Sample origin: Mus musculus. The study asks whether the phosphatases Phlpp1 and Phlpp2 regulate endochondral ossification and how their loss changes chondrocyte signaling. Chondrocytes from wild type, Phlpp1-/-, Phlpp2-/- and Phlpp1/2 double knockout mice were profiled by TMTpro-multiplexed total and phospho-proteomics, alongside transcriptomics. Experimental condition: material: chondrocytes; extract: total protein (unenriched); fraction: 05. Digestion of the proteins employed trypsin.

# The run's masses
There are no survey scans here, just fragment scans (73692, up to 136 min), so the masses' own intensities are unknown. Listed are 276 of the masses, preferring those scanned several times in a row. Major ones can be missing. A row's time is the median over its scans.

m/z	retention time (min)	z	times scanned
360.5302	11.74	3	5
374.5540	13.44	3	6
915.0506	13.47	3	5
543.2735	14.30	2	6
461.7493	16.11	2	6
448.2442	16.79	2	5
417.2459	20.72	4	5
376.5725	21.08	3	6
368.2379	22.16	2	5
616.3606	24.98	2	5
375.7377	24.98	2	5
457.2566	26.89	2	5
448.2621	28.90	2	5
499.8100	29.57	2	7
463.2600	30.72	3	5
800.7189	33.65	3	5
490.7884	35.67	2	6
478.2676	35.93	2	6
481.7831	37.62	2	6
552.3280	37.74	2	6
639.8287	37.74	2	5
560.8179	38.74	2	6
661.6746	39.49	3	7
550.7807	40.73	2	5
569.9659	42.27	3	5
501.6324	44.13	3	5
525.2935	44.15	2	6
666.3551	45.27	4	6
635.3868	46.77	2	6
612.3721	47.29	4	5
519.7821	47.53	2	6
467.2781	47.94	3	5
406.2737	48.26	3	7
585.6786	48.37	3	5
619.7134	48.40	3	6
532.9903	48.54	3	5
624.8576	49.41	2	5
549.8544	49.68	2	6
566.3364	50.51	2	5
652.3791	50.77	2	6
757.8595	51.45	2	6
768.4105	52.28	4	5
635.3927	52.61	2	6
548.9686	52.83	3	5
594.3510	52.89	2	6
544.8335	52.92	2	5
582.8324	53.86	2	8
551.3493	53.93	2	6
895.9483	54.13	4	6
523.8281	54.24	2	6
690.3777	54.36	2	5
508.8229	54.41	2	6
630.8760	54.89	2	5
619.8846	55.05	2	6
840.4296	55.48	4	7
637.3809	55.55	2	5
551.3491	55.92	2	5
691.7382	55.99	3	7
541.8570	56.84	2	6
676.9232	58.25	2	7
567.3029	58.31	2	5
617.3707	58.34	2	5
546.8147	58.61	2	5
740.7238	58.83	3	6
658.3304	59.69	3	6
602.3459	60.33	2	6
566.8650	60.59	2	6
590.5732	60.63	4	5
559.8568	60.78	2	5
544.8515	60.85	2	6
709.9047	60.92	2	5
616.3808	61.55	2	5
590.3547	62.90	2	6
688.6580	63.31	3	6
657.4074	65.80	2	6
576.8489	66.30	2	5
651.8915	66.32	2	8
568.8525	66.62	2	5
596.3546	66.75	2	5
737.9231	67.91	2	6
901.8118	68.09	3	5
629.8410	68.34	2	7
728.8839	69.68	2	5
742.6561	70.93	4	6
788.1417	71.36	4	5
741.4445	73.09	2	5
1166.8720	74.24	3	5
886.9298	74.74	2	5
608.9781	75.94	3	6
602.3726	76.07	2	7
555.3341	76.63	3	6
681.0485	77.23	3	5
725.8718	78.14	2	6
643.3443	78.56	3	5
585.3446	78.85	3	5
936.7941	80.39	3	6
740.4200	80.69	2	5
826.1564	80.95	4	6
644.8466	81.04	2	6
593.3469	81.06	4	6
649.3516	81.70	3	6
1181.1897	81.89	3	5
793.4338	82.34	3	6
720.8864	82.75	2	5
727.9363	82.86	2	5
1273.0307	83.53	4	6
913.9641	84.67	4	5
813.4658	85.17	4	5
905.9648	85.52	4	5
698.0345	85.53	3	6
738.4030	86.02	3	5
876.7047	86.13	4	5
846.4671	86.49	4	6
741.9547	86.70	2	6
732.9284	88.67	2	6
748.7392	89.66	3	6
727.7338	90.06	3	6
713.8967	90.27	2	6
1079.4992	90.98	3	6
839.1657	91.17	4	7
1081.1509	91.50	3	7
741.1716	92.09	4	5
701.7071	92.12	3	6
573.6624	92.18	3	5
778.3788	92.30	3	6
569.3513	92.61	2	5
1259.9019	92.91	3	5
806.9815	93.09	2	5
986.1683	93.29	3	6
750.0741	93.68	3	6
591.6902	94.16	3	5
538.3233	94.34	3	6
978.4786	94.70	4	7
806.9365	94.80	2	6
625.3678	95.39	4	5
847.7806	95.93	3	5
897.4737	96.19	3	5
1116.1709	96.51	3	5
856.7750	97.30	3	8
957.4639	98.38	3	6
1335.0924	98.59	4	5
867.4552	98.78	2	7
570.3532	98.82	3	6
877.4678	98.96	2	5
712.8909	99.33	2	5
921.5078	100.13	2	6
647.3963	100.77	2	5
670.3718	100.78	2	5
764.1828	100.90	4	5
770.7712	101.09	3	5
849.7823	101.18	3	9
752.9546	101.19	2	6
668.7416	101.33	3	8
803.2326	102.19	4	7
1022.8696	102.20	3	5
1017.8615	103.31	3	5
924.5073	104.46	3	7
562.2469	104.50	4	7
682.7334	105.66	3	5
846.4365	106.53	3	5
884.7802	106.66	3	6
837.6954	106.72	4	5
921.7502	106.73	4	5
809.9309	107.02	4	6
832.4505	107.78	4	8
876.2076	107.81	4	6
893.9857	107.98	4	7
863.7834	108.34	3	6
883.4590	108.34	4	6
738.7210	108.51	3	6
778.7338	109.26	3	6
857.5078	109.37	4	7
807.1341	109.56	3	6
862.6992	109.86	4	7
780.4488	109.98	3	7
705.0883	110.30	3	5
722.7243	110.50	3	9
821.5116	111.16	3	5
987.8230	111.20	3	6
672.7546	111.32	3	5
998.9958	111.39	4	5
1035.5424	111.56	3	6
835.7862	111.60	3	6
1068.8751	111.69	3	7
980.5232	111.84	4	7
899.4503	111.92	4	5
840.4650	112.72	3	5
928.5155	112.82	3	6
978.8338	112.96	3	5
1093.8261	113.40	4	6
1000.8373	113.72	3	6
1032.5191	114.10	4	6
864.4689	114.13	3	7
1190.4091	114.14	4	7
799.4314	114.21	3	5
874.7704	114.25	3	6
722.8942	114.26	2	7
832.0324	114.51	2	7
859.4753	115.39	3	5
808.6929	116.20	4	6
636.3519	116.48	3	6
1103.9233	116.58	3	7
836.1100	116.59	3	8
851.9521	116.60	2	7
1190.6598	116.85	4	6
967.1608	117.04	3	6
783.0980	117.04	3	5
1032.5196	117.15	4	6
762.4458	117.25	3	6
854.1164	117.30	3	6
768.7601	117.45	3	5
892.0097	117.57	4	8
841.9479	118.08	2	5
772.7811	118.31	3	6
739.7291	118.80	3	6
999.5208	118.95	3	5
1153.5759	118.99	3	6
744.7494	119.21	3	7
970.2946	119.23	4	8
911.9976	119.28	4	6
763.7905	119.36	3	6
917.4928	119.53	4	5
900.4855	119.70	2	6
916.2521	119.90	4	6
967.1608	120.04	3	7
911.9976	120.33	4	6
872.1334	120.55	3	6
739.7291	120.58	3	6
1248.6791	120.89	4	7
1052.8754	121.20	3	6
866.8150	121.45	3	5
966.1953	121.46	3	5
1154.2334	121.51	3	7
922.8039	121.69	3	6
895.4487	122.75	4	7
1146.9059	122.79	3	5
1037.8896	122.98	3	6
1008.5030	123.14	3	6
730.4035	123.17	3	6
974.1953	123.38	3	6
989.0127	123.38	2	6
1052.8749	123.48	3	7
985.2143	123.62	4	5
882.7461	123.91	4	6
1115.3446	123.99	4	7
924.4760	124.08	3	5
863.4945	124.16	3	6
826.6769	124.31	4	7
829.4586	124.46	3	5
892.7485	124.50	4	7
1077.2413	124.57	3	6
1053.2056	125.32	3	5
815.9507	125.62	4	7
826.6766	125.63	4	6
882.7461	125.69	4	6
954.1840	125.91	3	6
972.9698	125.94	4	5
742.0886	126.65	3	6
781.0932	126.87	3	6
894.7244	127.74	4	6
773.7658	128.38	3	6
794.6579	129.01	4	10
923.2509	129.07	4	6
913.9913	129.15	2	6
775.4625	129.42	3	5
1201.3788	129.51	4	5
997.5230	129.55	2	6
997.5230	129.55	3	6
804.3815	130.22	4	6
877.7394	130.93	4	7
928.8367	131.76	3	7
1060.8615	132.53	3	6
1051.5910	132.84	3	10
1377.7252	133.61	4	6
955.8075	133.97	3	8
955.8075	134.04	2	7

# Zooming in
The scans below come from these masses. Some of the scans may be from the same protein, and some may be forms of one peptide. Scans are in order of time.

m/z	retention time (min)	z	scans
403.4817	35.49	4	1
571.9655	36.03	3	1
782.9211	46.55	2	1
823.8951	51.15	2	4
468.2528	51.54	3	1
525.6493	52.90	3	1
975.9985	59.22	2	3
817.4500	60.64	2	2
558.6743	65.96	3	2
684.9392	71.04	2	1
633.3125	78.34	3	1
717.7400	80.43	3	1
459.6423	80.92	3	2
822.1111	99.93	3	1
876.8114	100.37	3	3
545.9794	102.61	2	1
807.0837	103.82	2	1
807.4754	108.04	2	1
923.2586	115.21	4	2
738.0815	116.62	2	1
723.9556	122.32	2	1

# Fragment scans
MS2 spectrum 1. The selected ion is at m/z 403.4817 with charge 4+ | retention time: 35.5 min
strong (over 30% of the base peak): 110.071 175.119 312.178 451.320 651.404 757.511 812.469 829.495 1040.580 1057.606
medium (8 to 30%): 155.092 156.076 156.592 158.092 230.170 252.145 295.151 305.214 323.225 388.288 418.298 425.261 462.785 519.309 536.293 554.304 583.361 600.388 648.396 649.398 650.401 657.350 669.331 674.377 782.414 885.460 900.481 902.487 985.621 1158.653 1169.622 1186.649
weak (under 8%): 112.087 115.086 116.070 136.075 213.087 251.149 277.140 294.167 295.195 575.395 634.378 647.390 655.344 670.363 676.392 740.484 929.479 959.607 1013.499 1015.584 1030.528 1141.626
Marked peaks:
175.12	y1
312.18	y2
156.59	y2^2
425.26	y3
554.30	y4
669.33	y5
782.41	y6
829.50	b4
1057.61	b6
1186.65	b7
158.09	y1-NH3
294.17	y2-H2O
295.15	y2-NH3
536.29	y4-H2O
600.39	b2-NH3
812.47	b4-NH3
462.79	b5-H2O^2
1040.58	b6-NH3
1169.62	b7-NH3
1158.65	a7
213.09	internal PD
251.15	internal IH
110.07	immonium H
112.09	immonium R-NH3
305.21	cleaved tag
Top candidate: (+304.21)-RRPDLDEIHR
ID confidence: very strong, 99%

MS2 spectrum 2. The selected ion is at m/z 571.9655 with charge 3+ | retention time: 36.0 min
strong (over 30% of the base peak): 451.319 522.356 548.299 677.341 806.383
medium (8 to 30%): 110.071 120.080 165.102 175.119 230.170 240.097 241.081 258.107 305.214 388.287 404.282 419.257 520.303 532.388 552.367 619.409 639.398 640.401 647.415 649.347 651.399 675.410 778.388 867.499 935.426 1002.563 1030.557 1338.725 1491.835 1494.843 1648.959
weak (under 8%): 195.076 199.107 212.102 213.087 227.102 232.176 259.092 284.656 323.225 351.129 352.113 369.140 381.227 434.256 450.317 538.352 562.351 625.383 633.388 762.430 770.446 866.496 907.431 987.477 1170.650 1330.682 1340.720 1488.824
Marked peaks:
451.32	y1
522.36	y2
651.40	y3
419.26	b1
548.30	b2
677.34	b3
806.38	b4
935.43	b5
633.39	y3-H2O
762.43	y4-NH3
381.23	y4-H2O^2
520.30	a2
649.35	a3
778.39	a4
907.43	a5
240.10	internal EQ-H2O
241.08	internal EE-H2O
258.11	internal EQ
259.09	internal EE
305.21	cleaved tag
Top candidate: (+304.21)-NEEEEQEAK(+304.21)
ID confidence: very strong, 99%

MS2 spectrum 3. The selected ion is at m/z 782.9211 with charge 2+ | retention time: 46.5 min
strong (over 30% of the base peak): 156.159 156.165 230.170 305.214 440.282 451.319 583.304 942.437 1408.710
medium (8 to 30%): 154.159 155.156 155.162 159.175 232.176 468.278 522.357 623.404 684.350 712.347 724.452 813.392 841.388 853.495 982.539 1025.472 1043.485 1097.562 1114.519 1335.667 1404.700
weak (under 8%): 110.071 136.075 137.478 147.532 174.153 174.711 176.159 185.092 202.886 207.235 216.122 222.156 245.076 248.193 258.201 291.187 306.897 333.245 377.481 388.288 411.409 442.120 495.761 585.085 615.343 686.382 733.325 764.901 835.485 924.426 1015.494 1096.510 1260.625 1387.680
Marked peaks:
451.32	y1
522.36	y2
623.40	y3
724.45	y4
853.50	y5
982.54	y6
1097.56	y7
468.28	b1
583.30	b2
712.35	b3
841.39	b4
942.44	b5
1043.49	b6
1114.52	b7
835.49	y5-H2O
924.43	b5-H2O
1025.47	b6-H2O
1096.51	b7-H2O
440.28	a1
684.35	a3
813.39	a4
1015.49	a6
245.08	internal DE
136.08	immonium Y
305.21	cleaved tag
Top candidate: (+304.21)-YDEETTAK(+304.21)
ID confidence: very strong, 99%

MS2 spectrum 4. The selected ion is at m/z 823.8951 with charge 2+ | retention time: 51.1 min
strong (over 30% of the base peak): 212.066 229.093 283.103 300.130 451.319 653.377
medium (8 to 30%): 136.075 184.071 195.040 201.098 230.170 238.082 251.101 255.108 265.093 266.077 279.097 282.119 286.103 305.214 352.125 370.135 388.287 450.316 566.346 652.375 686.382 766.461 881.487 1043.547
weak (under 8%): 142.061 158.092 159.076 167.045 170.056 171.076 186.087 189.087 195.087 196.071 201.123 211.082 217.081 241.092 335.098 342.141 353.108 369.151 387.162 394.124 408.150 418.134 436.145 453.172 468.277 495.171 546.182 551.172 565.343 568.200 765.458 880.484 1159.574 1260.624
Marked peaks:
451.32	y1
566.35	y2
653.38	y3
766.46	y4
881.49	y5
1159.57	y7
1260.62	y8
229.09	b2
300.13	b3
387.16	b4
211.08	b2-H2O
212.07	b2-NH3
282.12	b3-H2O
283.10	b3-NH3
369.15	b4-H2O
370.14	b4-NH3
201.10	a2
158.09	internal NA-CO
159.08	internal AS
171.08	internal ST-H2O
186.09	internal NA
189.09	internal ST
201.12	internal LS
217.08	internal TD
251.10	internal DY-CO
279.10	internal DY
394.12	internal DYD
495.17	internal TDYD
136.08	immonium Y
305.21	cleaved tag
Top candidate: NNASTDYDLSDK(+304.21)
ID confidence: very strong, 99%

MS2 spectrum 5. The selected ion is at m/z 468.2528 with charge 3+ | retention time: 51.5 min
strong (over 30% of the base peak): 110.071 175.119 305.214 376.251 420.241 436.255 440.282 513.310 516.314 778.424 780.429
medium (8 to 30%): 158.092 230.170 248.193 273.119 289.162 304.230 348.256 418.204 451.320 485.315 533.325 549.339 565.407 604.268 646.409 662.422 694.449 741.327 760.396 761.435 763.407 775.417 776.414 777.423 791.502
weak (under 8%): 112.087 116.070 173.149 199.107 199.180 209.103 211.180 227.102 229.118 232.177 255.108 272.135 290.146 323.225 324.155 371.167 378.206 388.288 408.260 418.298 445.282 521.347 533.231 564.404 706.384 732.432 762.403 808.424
Marked peaks:
175.12	y1
290.15	y2
418.20	y3
533.23	y4
604.27	y5
741.33	y6
371.17	y6^2
436.26	b1
549.34	b2
662.42	b3
158.09	y1-NH3
272.14	y2-H2O
273.12	y2-NH3
408.26	a1
521.35	a2
110.07	immonium H
112.09	immonium R-NH3
305.21	cleaved tag
Top candidate: (+304.21)-MLIHADQDR
ID confidence: very strong, 99%

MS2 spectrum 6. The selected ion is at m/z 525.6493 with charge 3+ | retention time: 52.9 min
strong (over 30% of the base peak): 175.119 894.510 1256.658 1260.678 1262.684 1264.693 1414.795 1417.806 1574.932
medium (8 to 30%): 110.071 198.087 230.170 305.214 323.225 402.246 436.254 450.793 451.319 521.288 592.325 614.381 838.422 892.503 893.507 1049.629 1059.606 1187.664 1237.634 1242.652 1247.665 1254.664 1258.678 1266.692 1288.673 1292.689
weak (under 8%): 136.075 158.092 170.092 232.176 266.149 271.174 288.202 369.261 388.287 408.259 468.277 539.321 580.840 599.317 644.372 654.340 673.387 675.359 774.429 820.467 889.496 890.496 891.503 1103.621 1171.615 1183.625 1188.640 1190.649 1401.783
Marked peaks:
175.12	y1
288.20	y2
675.36	y5
838.42	y6
369.26	b1^2
450.79	b2^2
644.37	b5^2
158.09	y1-NH3
271.17	y2-NH3
1574.93	precursor
136.08	immonium Y
305.21	cleaved tag
Top candidate: (+304.21)-K(+304.21)YC(+57.02)QVIR
ID confidence: strong, 90%

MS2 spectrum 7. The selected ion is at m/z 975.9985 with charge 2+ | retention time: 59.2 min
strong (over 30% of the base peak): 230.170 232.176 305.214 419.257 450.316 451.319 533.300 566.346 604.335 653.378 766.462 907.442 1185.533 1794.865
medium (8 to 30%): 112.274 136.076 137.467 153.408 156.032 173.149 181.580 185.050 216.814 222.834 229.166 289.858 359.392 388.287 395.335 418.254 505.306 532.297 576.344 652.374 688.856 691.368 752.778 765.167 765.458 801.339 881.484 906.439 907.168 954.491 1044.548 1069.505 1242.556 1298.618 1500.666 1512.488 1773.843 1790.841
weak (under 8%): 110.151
Against scan 4, this peptide measures about 304.21 Da heavier. The peaks in common include that scan's y1, y2, y3, y4 and y5. Shifted by that mass: scan 4's b2 to 533.30, b3 to 604.34, b4 to 691.37.
Marked peaks:
451.32	y1
566.35	y2
653.38	y3
766.46	y4
881.48	y5
1044.55	y6
419.26	b1
533.30	b2
604.34	b3
691.37	b4
907.44	b6
1185.53	b8
1298.62	b9
1500.67	b11
505.31	a2
576.34	a3
136.08	immonium Y
305.21	cleaved tag
Top candidate: (+304.21)-NNASTDYDLSDK(+304.21)
ID confidence: very strong, 99%

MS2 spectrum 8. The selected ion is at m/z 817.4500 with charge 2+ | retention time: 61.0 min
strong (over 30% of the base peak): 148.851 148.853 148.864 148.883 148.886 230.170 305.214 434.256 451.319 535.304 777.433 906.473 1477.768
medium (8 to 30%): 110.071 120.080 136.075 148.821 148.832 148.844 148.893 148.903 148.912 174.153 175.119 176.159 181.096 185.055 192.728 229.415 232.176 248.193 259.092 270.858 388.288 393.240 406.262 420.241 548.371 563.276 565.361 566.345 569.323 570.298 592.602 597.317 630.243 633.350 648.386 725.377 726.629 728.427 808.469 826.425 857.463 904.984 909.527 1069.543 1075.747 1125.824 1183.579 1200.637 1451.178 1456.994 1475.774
Marked peaks:
451.32	y1
565.36	y2
728.43	y3
857.46	y4
1200.64	y7
434.26	b1
535.30	b2
648.39	b3
777.43	b4
906.47	b5
1069.54	b6
1183.58	b7
406.26	a1
136.08	immonium Y
305.21	cleaved tag
Top candidate: (+304.21)-ETLEEYNK(+304.21)
ID confidence: very strong, 99%

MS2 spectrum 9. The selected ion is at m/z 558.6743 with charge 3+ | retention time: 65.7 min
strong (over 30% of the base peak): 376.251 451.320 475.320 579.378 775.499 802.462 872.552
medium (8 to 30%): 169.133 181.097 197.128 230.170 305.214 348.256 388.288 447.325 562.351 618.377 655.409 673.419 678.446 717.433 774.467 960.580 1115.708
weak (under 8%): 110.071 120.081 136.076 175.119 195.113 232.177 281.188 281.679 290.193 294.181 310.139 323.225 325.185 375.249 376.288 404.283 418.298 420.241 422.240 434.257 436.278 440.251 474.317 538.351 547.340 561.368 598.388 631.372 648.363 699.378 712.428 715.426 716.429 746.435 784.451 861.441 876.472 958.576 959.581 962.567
Marked peaks:
451.32	y1
579.38	y2
290.19	y2^2
678.45	y3
775.50	y4
872.55	y5
376.25	b1
475.32	b2
673.42	b4
802.46	b5
561.37	y2-H2O
562.35	y2-NH3
281.68	y2-NH3^2
655.41	b4-H2O
784.45	b5-H2O
348.26	a1
447.33	a2
774.47	a5
169.13	internal VP-CO
195.11	internal PP
197.13	internal VP
294.18	internal PPV
325.19	internal PVQ
422.24	internal PPVQ
305.21	cleaved tag
Top candidate: (+304.21)-AVPTEPPVQK(+304.21)
ID confidence: very strong, 99%

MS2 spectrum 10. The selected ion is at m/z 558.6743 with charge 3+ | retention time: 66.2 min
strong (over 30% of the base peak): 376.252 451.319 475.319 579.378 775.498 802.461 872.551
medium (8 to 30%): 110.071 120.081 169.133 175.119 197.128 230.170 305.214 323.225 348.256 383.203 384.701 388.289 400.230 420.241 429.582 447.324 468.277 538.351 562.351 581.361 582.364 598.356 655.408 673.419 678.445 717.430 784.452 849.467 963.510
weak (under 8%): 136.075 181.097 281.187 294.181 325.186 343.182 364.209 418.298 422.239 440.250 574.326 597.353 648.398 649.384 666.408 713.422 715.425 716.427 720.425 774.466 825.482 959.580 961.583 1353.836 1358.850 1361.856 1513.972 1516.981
The same precursor as scan 9. Shared peaks include that scan's b2, b4, b5, y1, y2, y3, y4 and y5.
Marked peaks:
451.32	y1
579.38	y2
678.45	y3
775.50	y4
872.55	y5
376.25	b1
475.32	b2
673.42	b4
802.46	b5
562.35	y2-NH3
655.41	b4-H2O
784.45	b5-H2O
348.26	a1
447.32	a2
774.47	a5
169.13	internal VP-CO
197.13	internal VP
294.18	internal PPV
325.19	internal PVQ
422.24	internal PPVQ
305.21	cleaved tag
Top candidate: (+304.21)-AVPTEPPVQK(+304.21)
ID confidence: very strong, 99%

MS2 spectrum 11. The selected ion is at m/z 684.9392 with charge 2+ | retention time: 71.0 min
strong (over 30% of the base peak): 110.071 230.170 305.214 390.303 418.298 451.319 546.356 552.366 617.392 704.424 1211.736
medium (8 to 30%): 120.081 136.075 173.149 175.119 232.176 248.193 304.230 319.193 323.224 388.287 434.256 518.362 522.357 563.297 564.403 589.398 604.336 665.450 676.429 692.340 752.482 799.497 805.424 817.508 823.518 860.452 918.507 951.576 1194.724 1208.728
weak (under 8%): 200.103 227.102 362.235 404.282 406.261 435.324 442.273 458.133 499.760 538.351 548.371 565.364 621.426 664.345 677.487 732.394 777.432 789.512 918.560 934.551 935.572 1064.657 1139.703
Marked peaks:
451.32	y1
552.37	y2
665.45	y3
752.48	y4
823.52	y5
951.58	y6
418.30	b1
546.36	b2
617.39	b3
704.42	b4
817.51	b5
918.56	b6
934.55	y6-NH3
799.50	b5-H2O
390.30	a1
518.36	a2
589.40	a3
789.51	a5
676.43	precursor-NH3^2
200.10	internal QA
305.21	cleaved tag
Top candidate: (+304.21)-LQASLTK(+304.21)
ID confidence: very strong, 99%

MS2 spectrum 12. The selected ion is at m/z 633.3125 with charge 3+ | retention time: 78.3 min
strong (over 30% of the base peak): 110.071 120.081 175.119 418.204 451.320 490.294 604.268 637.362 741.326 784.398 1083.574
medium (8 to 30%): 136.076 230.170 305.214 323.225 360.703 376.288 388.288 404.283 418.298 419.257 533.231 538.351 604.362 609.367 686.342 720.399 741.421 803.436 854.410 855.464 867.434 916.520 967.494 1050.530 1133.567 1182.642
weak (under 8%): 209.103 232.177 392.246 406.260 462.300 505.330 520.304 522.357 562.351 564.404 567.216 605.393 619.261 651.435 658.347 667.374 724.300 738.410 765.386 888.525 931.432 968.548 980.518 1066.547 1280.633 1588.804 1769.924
Relative to scan 5, this peptide measures about 495.18 Da heavier. The peaks in common include scan 5's y1, y3, y4, y5 and y6. Moved by the same mass: scan 5's b1 to 931.43 (b5 here).
Marked peaks:
175.12	y1
418.20	y3
533.23	y4
604.27	y5
741.33	y6
854.41	y7
967.49	y8
419.26	b1
490.29	b2
637.36	b3
784.40	b4
931.43	b5
724.30	y6-NH3
1050.53	y9-CH4SO
720.40	b4-CH4SO
867.43	b5-CH4SO
980.52	b6-CH4SO
462.30	a2
609.37	a3
209.10	internal HA
110.07	immonium H
120.08	immonium F
305.21	cleaved tag
Top candidate: (+304.21)-NAFM(+15.99)M(+15.99)LIHADQDR
ID confidence: very strong, 99%

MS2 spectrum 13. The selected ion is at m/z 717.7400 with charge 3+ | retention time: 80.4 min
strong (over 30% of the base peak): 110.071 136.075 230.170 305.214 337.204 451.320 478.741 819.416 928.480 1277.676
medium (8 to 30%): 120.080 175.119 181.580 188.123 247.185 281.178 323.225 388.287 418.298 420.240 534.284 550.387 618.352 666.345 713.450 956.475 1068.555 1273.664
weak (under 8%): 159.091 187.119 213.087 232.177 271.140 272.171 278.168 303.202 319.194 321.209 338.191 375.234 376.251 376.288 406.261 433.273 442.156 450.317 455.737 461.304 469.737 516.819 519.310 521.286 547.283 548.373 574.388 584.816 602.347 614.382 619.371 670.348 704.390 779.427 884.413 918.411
Marked peaks:
451.32	y1
550.39	y2
713.45	y3
420.24	b1
534.28	b2
704.39	b4
819.42	b5
956.48	b6
478.74	b6^2
584.82	b8^2
670.35	b10^2
469.74	b6-H2O^2
619.37	a3
928.48	a6
271.14	internal VGN
110.07	immonium H
136.08	immonium Y
305.21	cleaved tag
Top candidate: (+304.21)-DNLGDHLVGNVYVK(+304.21)
ID confidence: very strong, 99%

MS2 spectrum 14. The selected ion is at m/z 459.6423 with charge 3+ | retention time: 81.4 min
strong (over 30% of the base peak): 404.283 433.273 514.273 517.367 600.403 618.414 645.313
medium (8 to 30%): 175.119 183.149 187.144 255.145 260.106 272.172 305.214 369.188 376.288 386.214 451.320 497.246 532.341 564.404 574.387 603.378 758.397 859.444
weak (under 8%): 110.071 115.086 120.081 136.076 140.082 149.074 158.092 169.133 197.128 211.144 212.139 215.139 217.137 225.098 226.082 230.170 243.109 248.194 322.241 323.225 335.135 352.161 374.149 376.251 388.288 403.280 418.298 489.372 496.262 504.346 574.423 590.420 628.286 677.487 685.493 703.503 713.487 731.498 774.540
Marked peaks:
451.32	y1
564.40	y2
677.49	y3
774.54	y4
433.27	b1
532.34	b2
603.38	b3
504.35	a2
305.21	cleaved tag
Top candidate: (+304.21)-QVAPLLK(+304.21)
ID confidence: very strong, 99%

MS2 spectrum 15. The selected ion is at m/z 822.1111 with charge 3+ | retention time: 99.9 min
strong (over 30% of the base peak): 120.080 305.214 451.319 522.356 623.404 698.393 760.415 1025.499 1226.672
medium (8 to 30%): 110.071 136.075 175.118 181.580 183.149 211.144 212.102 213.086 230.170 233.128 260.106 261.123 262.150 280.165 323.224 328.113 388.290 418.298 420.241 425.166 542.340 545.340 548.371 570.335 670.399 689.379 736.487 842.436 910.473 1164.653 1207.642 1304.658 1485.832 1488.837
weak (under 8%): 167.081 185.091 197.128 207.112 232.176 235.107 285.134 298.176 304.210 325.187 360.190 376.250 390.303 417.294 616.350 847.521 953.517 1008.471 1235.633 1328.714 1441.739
Marked peaks:
451.32	y1
522.36	y2
623.40	y3
736.49	y4
570.34	b5
698.39	b6
910.47	b8
1025.50	b9
1235.63	b11
847.52	y5-NH3
1008.47	b9-NH3
1304.66	b12-H2O
542.34	a5
670.40	a6
1207.64	a11
280.17	internal PIS-H2O
298.18	internal PIS
325.19	internal VQP
328.11	internal PDD
425.17	internal PDDP
120.08	immonium F
305.21	cleaved tag
Top candidate: RNVTVQPDDPISFMQLTAK(+304.21)
ID confidence: very strong, 99%

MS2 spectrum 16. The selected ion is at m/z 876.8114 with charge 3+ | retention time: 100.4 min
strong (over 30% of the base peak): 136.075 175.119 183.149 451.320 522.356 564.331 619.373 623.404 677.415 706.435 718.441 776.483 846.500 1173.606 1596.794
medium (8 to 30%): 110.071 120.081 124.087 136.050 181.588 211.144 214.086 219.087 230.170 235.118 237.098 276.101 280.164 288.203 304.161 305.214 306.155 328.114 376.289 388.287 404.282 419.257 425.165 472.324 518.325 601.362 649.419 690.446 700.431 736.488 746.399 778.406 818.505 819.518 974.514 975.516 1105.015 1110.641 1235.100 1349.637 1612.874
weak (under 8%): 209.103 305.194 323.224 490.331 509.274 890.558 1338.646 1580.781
Relative to scan 15, this peptide measures about 164.10 Da heavier. Recurring here: scan 15's y1, y2, y3 and y4.
Marked peaks:
451.32	y1
522.36	y2
623.40	y3
736.49	y4
419.26	b1
518.33	b2
619.37	b3
718.44	b4
846.50	b5
1173.61	b8
601.36	b3-H2O
700.43	b4-H2O
490.33	a2
690.45	a4
818.51	a5
328.11	internal PDD
425.17	internal PDDP
120.08	immonium F
305.21	cleaved tag
Top candidate: (+304.21)-NVTVQPDDPISFM(+15.99)QLTAK(+304.21)
ID confidence: very strong, 99%
Probably co-isolated: (+304.21)-TTGIVM(+15.99)DSGDGVTHTVPIYEGYALPHAILR/4 at m/z 876.71, with y1 175.12, y2 288.20, y4 472.32, b3 564.33, b4 677.42, y6 706.44, b5 776.48, y7 819.52, y8 890.56, y10 1110.64, y14 1612.87

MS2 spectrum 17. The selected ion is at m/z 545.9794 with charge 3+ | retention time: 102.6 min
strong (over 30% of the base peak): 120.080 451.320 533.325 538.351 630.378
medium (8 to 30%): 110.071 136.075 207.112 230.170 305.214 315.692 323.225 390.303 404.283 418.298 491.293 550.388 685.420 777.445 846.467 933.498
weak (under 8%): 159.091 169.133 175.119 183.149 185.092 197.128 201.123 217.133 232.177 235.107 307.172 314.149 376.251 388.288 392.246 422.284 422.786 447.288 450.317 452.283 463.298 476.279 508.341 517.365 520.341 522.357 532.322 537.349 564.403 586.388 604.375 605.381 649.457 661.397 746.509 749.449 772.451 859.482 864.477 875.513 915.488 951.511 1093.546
Marked peaks:
451.32	y1
538.35	y2
685.42	y3
772.45	y4
859.48	y5
418.30	b1
533.33	b2
630.38	b3
777.45	b4
864.48	b5
951.51	b6
520.34	y2-H2O
846.47	b5-H2O
933.50	b6-H2O
390.30	a1
749.45	a4
207.11	internal FS-CO
235.11	internal FS
120.08	immonium F
305.21	cleaved tag
Top candidate: (+304.21)-LDPFSSFSK(+304.21)
ID confidence: very strong, 99%

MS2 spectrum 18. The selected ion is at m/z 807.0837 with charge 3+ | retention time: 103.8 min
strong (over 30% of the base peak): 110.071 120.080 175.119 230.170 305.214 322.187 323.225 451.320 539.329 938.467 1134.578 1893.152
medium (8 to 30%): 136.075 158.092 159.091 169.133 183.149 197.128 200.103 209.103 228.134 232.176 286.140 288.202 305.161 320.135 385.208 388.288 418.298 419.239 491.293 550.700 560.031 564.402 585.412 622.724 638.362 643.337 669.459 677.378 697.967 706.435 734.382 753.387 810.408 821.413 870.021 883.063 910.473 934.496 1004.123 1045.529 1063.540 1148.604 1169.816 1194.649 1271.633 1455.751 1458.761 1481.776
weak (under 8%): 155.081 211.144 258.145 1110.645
Marked peaks:
175.12	y1
322.19	y2
734.38	y6
821.41	y7
934.50	y8
1063.54	y9
1134.58	y10
1271.63	y11
1481.78	y13
491.29	b1
638.36	b2
753.39	b3
810.41	b4
938.47	b5
1148.60	b7
643.34	b8^2
158.09	y1-NH3
305.16	y2-NH3
1045.53	y9-H2O
910.47	a5
169.13	internal PV-CO
183.15	internal PI-CO
197.13	internal PV
209.10	internal HA
211.14	internal PI
385.21	internal SPVT
419.24	internal PIHA
110.07	immonium H
120.08	immonium F
159.09	immonium W
305.21	cleaved tag
Top candidate: (+304.21)-WFN(+0.98)GQPIHAELSPVTDFR
ID confidence: very strong, 99%

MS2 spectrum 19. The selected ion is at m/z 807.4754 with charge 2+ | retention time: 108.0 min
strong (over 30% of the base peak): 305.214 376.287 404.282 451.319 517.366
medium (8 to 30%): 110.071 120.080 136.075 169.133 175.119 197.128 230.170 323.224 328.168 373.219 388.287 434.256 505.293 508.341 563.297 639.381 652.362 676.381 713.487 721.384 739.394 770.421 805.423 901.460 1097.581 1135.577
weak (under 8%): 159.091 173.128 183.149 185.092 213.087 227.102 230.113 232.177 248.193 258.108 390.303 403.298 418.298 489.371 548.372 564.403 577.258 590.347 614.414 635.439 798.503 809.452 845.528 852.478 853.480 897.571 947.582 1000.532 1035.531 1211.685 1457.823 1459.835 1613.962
Marked peaks:
451.32	y1
508.34	y2
639.38	y3
770.42	y4
901.46	y5
1000.53	y6
1097.58	y7
404.28	b1
517.37	b2
614.41	b3
713.49	b4
376.29	a1
489.37	a2
169.13	internal PV-CO
197.13	internal PV
328.17	internal PVM
305.21	cleaved tag
Top candidate: (+304.21)-VIPVMMMGK(+304.21)
ID confidence: very strong, 99%

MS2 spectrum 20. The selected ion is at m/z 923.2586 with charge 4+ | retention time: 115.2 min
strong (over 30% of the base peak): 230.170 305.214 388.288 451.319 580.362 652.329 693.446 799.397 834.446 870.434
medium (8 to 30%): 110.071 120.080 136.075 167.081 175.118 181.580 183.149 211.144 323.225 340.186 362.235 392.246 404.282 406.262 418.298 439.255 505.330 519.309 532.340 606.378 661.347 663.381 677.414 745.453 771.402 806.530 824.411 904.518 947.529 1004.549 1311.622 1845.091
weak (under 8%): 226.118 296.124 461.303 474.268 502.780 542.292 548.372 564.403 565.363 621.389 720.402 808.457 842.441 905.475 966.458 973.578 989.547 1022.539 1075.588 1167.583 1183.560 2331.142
Marked peaks:
451.32	y1
580.36	y2
693.45	y3
806.53	y4
392.25	b1
652.33	b3
799.40	b4
870.43	b5
1183.56	b8
1311.62	b10
565.36	y7-H2O^2
771.40	a4
842.44	a5
183.15	internal PL-CO
211.14	internal PL
340.19	internal PLE
439.26	internal PLEV
621.39	internal STK(+304.21)
120.08	immonium F
305.21	cleaved tag
Top candidate: (+304.21)-SMEFAPSEGAGTQDSTK(+304.21)PLEVLLLEK(+304.21)
ID confidence: strong, 90%

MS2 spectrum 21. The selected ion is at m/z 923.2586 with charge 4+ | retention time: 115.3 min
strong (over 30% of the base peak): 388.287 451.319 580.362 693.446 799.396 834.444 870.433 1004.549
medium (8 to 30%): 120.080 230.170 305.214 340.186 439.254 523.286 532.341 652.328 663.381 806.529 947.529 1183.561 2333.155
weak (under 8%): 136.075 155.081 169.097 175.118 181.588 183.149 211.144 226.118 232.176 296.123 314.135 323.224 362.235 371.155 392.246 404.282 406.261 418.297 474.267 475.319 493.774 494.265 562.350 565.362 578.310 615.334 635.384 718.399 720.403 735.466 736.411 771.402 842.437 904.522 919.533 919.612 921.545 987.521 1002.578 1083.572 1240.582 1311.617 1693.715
Same precursor as scan 20 and at about the same time. Recurring here: scan 20's b4, b5, b8, b10, y1, y2, y3 and y4.
Marked peaks:
451.32	y1
580.36	y2
693.45	y3
806.53	y4
919.61	y5
392.25	b1
523.29	b2
652.33	b3
799.40	b4
870.43	b5
1183.56	b8
1240.58	b9
1311.62	b10
2333.16	b17
562.35	y2-H2O
565.36	y7-H2O^2
771.40	a4
842.44	a5
169.10	internal AP
183.15	internal PL-CO
211.14	internal PL
296.12	internal PSE-H2O
314.14	internal PSE
340.19	internal PLE
371.16	internal PSEG
439.25	internal PLEV
736.41	internal DSTK(+304.21)
120.08	immonium F
305.21	cleaved tag
Top candidate: (+304.21)-SMEFAPSEGAGTQDSTK(+304.21)PLEVLLLEK(+304.21)
ID confidence: very strong, 99%

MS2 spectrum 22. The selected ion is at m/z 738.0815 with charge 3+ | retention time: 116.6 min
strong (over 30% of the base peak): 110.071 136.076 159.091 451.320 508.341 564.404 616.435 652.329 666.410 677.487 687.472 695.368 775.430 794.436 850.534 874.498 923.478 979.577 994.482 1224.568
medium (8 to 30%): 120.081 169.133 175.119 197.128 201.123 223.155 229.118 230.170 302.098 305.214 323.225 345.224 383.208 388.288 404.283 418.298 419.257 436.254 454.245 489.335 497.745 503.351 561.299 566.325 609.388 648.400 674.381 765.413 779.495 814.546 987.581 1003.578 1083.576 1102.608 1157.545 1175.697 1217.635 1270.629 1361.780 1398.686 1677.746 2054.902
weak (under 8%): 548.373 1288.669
Marked peaks:
451.32	y1
564.40	y2
677.49	y3
814.55	y4
436.25	b1
652.33	b3
765.41	b4
994.48	b6
1157.55	b7
1270.63	b8
1398.69	b9
110.07	immonium H
136.08	immonium Y
305.21	cleaved tag
Top candidate: (+304.21)-MTDLNDYLQHILK(+304.21)
ID confidence: very strong, 99%

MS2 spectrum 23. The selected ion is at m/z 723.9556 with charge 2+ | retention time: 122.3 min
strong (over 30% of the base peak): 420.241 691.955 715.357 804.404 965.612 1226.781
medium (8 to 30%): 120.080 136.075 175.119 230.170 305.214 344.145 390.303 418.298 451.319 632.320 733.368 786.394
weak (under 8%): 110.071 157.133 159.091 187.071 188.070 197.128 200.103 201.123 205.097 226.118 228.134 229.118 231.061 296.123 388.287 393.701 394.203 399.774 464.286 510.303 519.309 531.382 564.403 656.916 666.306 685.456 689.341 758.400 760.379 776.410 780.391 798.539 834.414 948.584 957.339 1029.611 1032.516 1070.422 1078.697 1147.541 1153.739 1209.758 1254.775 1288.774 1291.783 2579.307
Marked peaks:
175.12	y1
1029.61	y9
418.30	b1
685.46	b4
798.54	b5
965.61	y9-CH4SO
1254.78	b9-H2O
390.30	a1
691.96	precursor-CH4SO^2
305.21	cleaved tag
Top candidate: (+304.21)-LPGLLM(+15.99)TIIR
ID confidence: strong, 90%

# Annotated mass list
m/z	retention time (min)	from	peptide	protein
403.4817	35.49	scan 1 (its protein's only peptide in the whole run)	(+304.21)-RRPDLDEIHR	Znf593 (rests on one peptide)
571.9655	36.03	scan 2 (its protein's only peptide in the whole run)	(+304.21)-NEEEEQEAK(+304.21)	Phactr2 (rests on one peptide)
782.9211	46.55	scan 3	(+304.21)-YDEETTAK(+304.21)	Cux1
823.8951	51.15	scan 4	NNASTDYDLSDK(+304.21)	Rpl3
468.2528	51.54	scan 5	(+304.21)-MLIHADQDR	Copb1
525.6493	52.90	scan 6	(+304.21)-K(+304.21)YC(+57.02)QVIR	Rpl3
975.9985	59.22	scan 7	(+304.21)-NNASTDYDLSDK(+304.21)	Rpl3
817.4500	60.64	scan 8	(+304.21)-ETLEEYNK(+304.21)	Cux1
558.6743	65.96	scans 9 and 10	(+304.21)-AVPTEPPVQK(+304.21)	Slc35b2
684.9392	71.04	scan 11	(+304.21)-LQASLTK(+304.21)	Cux1
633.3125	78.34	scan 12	(+304.21)-NAFM(+15.99)M(+15.99)LIHADQDR	Copb1
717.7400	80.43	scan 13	(+304.21)-DNLGDHLVGNVYVK(+304.21)	U2af1 (or a close relative)
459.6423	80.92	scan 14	(+304.21)-QVAPLLK(+304.21)	Cux1
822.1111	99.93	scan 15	RNVTVQPDDPISFMQLTAK(+304.21)	Copb1
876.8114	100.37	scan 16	(+304.21)-NVTVQPDDPISFM(+15.99)QLTAK(+304.21)	Copb1
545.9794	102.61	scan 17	(+304.21)-LDPFSSFSK(+304.21)	Cux1
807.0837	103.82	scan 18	(+304.21)-WFN(+0.98)GQPIHAELSPVTDFR	U2af1
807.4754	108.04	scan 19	(+304.21)-VIPVMMMGK(+304.21)	Slc35b2
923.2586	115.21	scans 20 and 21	(+304.21)-SMEFAPSEGAGTQDSTK(+304.21)PLEVLLLEK(+304.21)	Cux1
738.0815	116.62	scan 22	(+304.21)-MTDLNDYLQHILK(+304.21)	Copb1
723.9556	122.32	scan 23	(+304.21)-LPGLLM(+15.99)TIIR	Copb1

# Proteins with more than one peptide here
- Scans 3, 8, 11, 14, 17, 20 and 21: 6 peptides of Protein CASP (Cux1, P70403). These scans cover residues 63-69, 131-138, 229-236, 320-326, 374-399 and 579-587 of its 678 residues.
- Scans 4, 6 and 7: 2 peptides of Large ribosomal subunit protein uL3 (Rpl3, P27659). These scans cover residues 155-161 and 301-312 of its 403 residues.
- Scans 5, 12, 15, 16, 22 and 23: 6 peptides of Coatomer subunit beta (Copb1, Q9JIF7). These scans cover residues 55-64, 192-204, 661-679 and 859-871 of its 953 residues.
- Scans 9, 10 and 19: 2 peptides of Adenosine 3'-phospho 5'-phosphosulfate transporter 1 (Slc35b2, Q91ZN5). These scans cover residues 220-228 and 421-430 of its 431 residues.
- Scans 13 and 18: 2 peptides of Splicing factor U2AF 35 kDa subunit (U2af1, Q9D883). These scans cover residues 103-116 and 134-151 of its 239 residues. 1 of the peptides could also come from a close relative.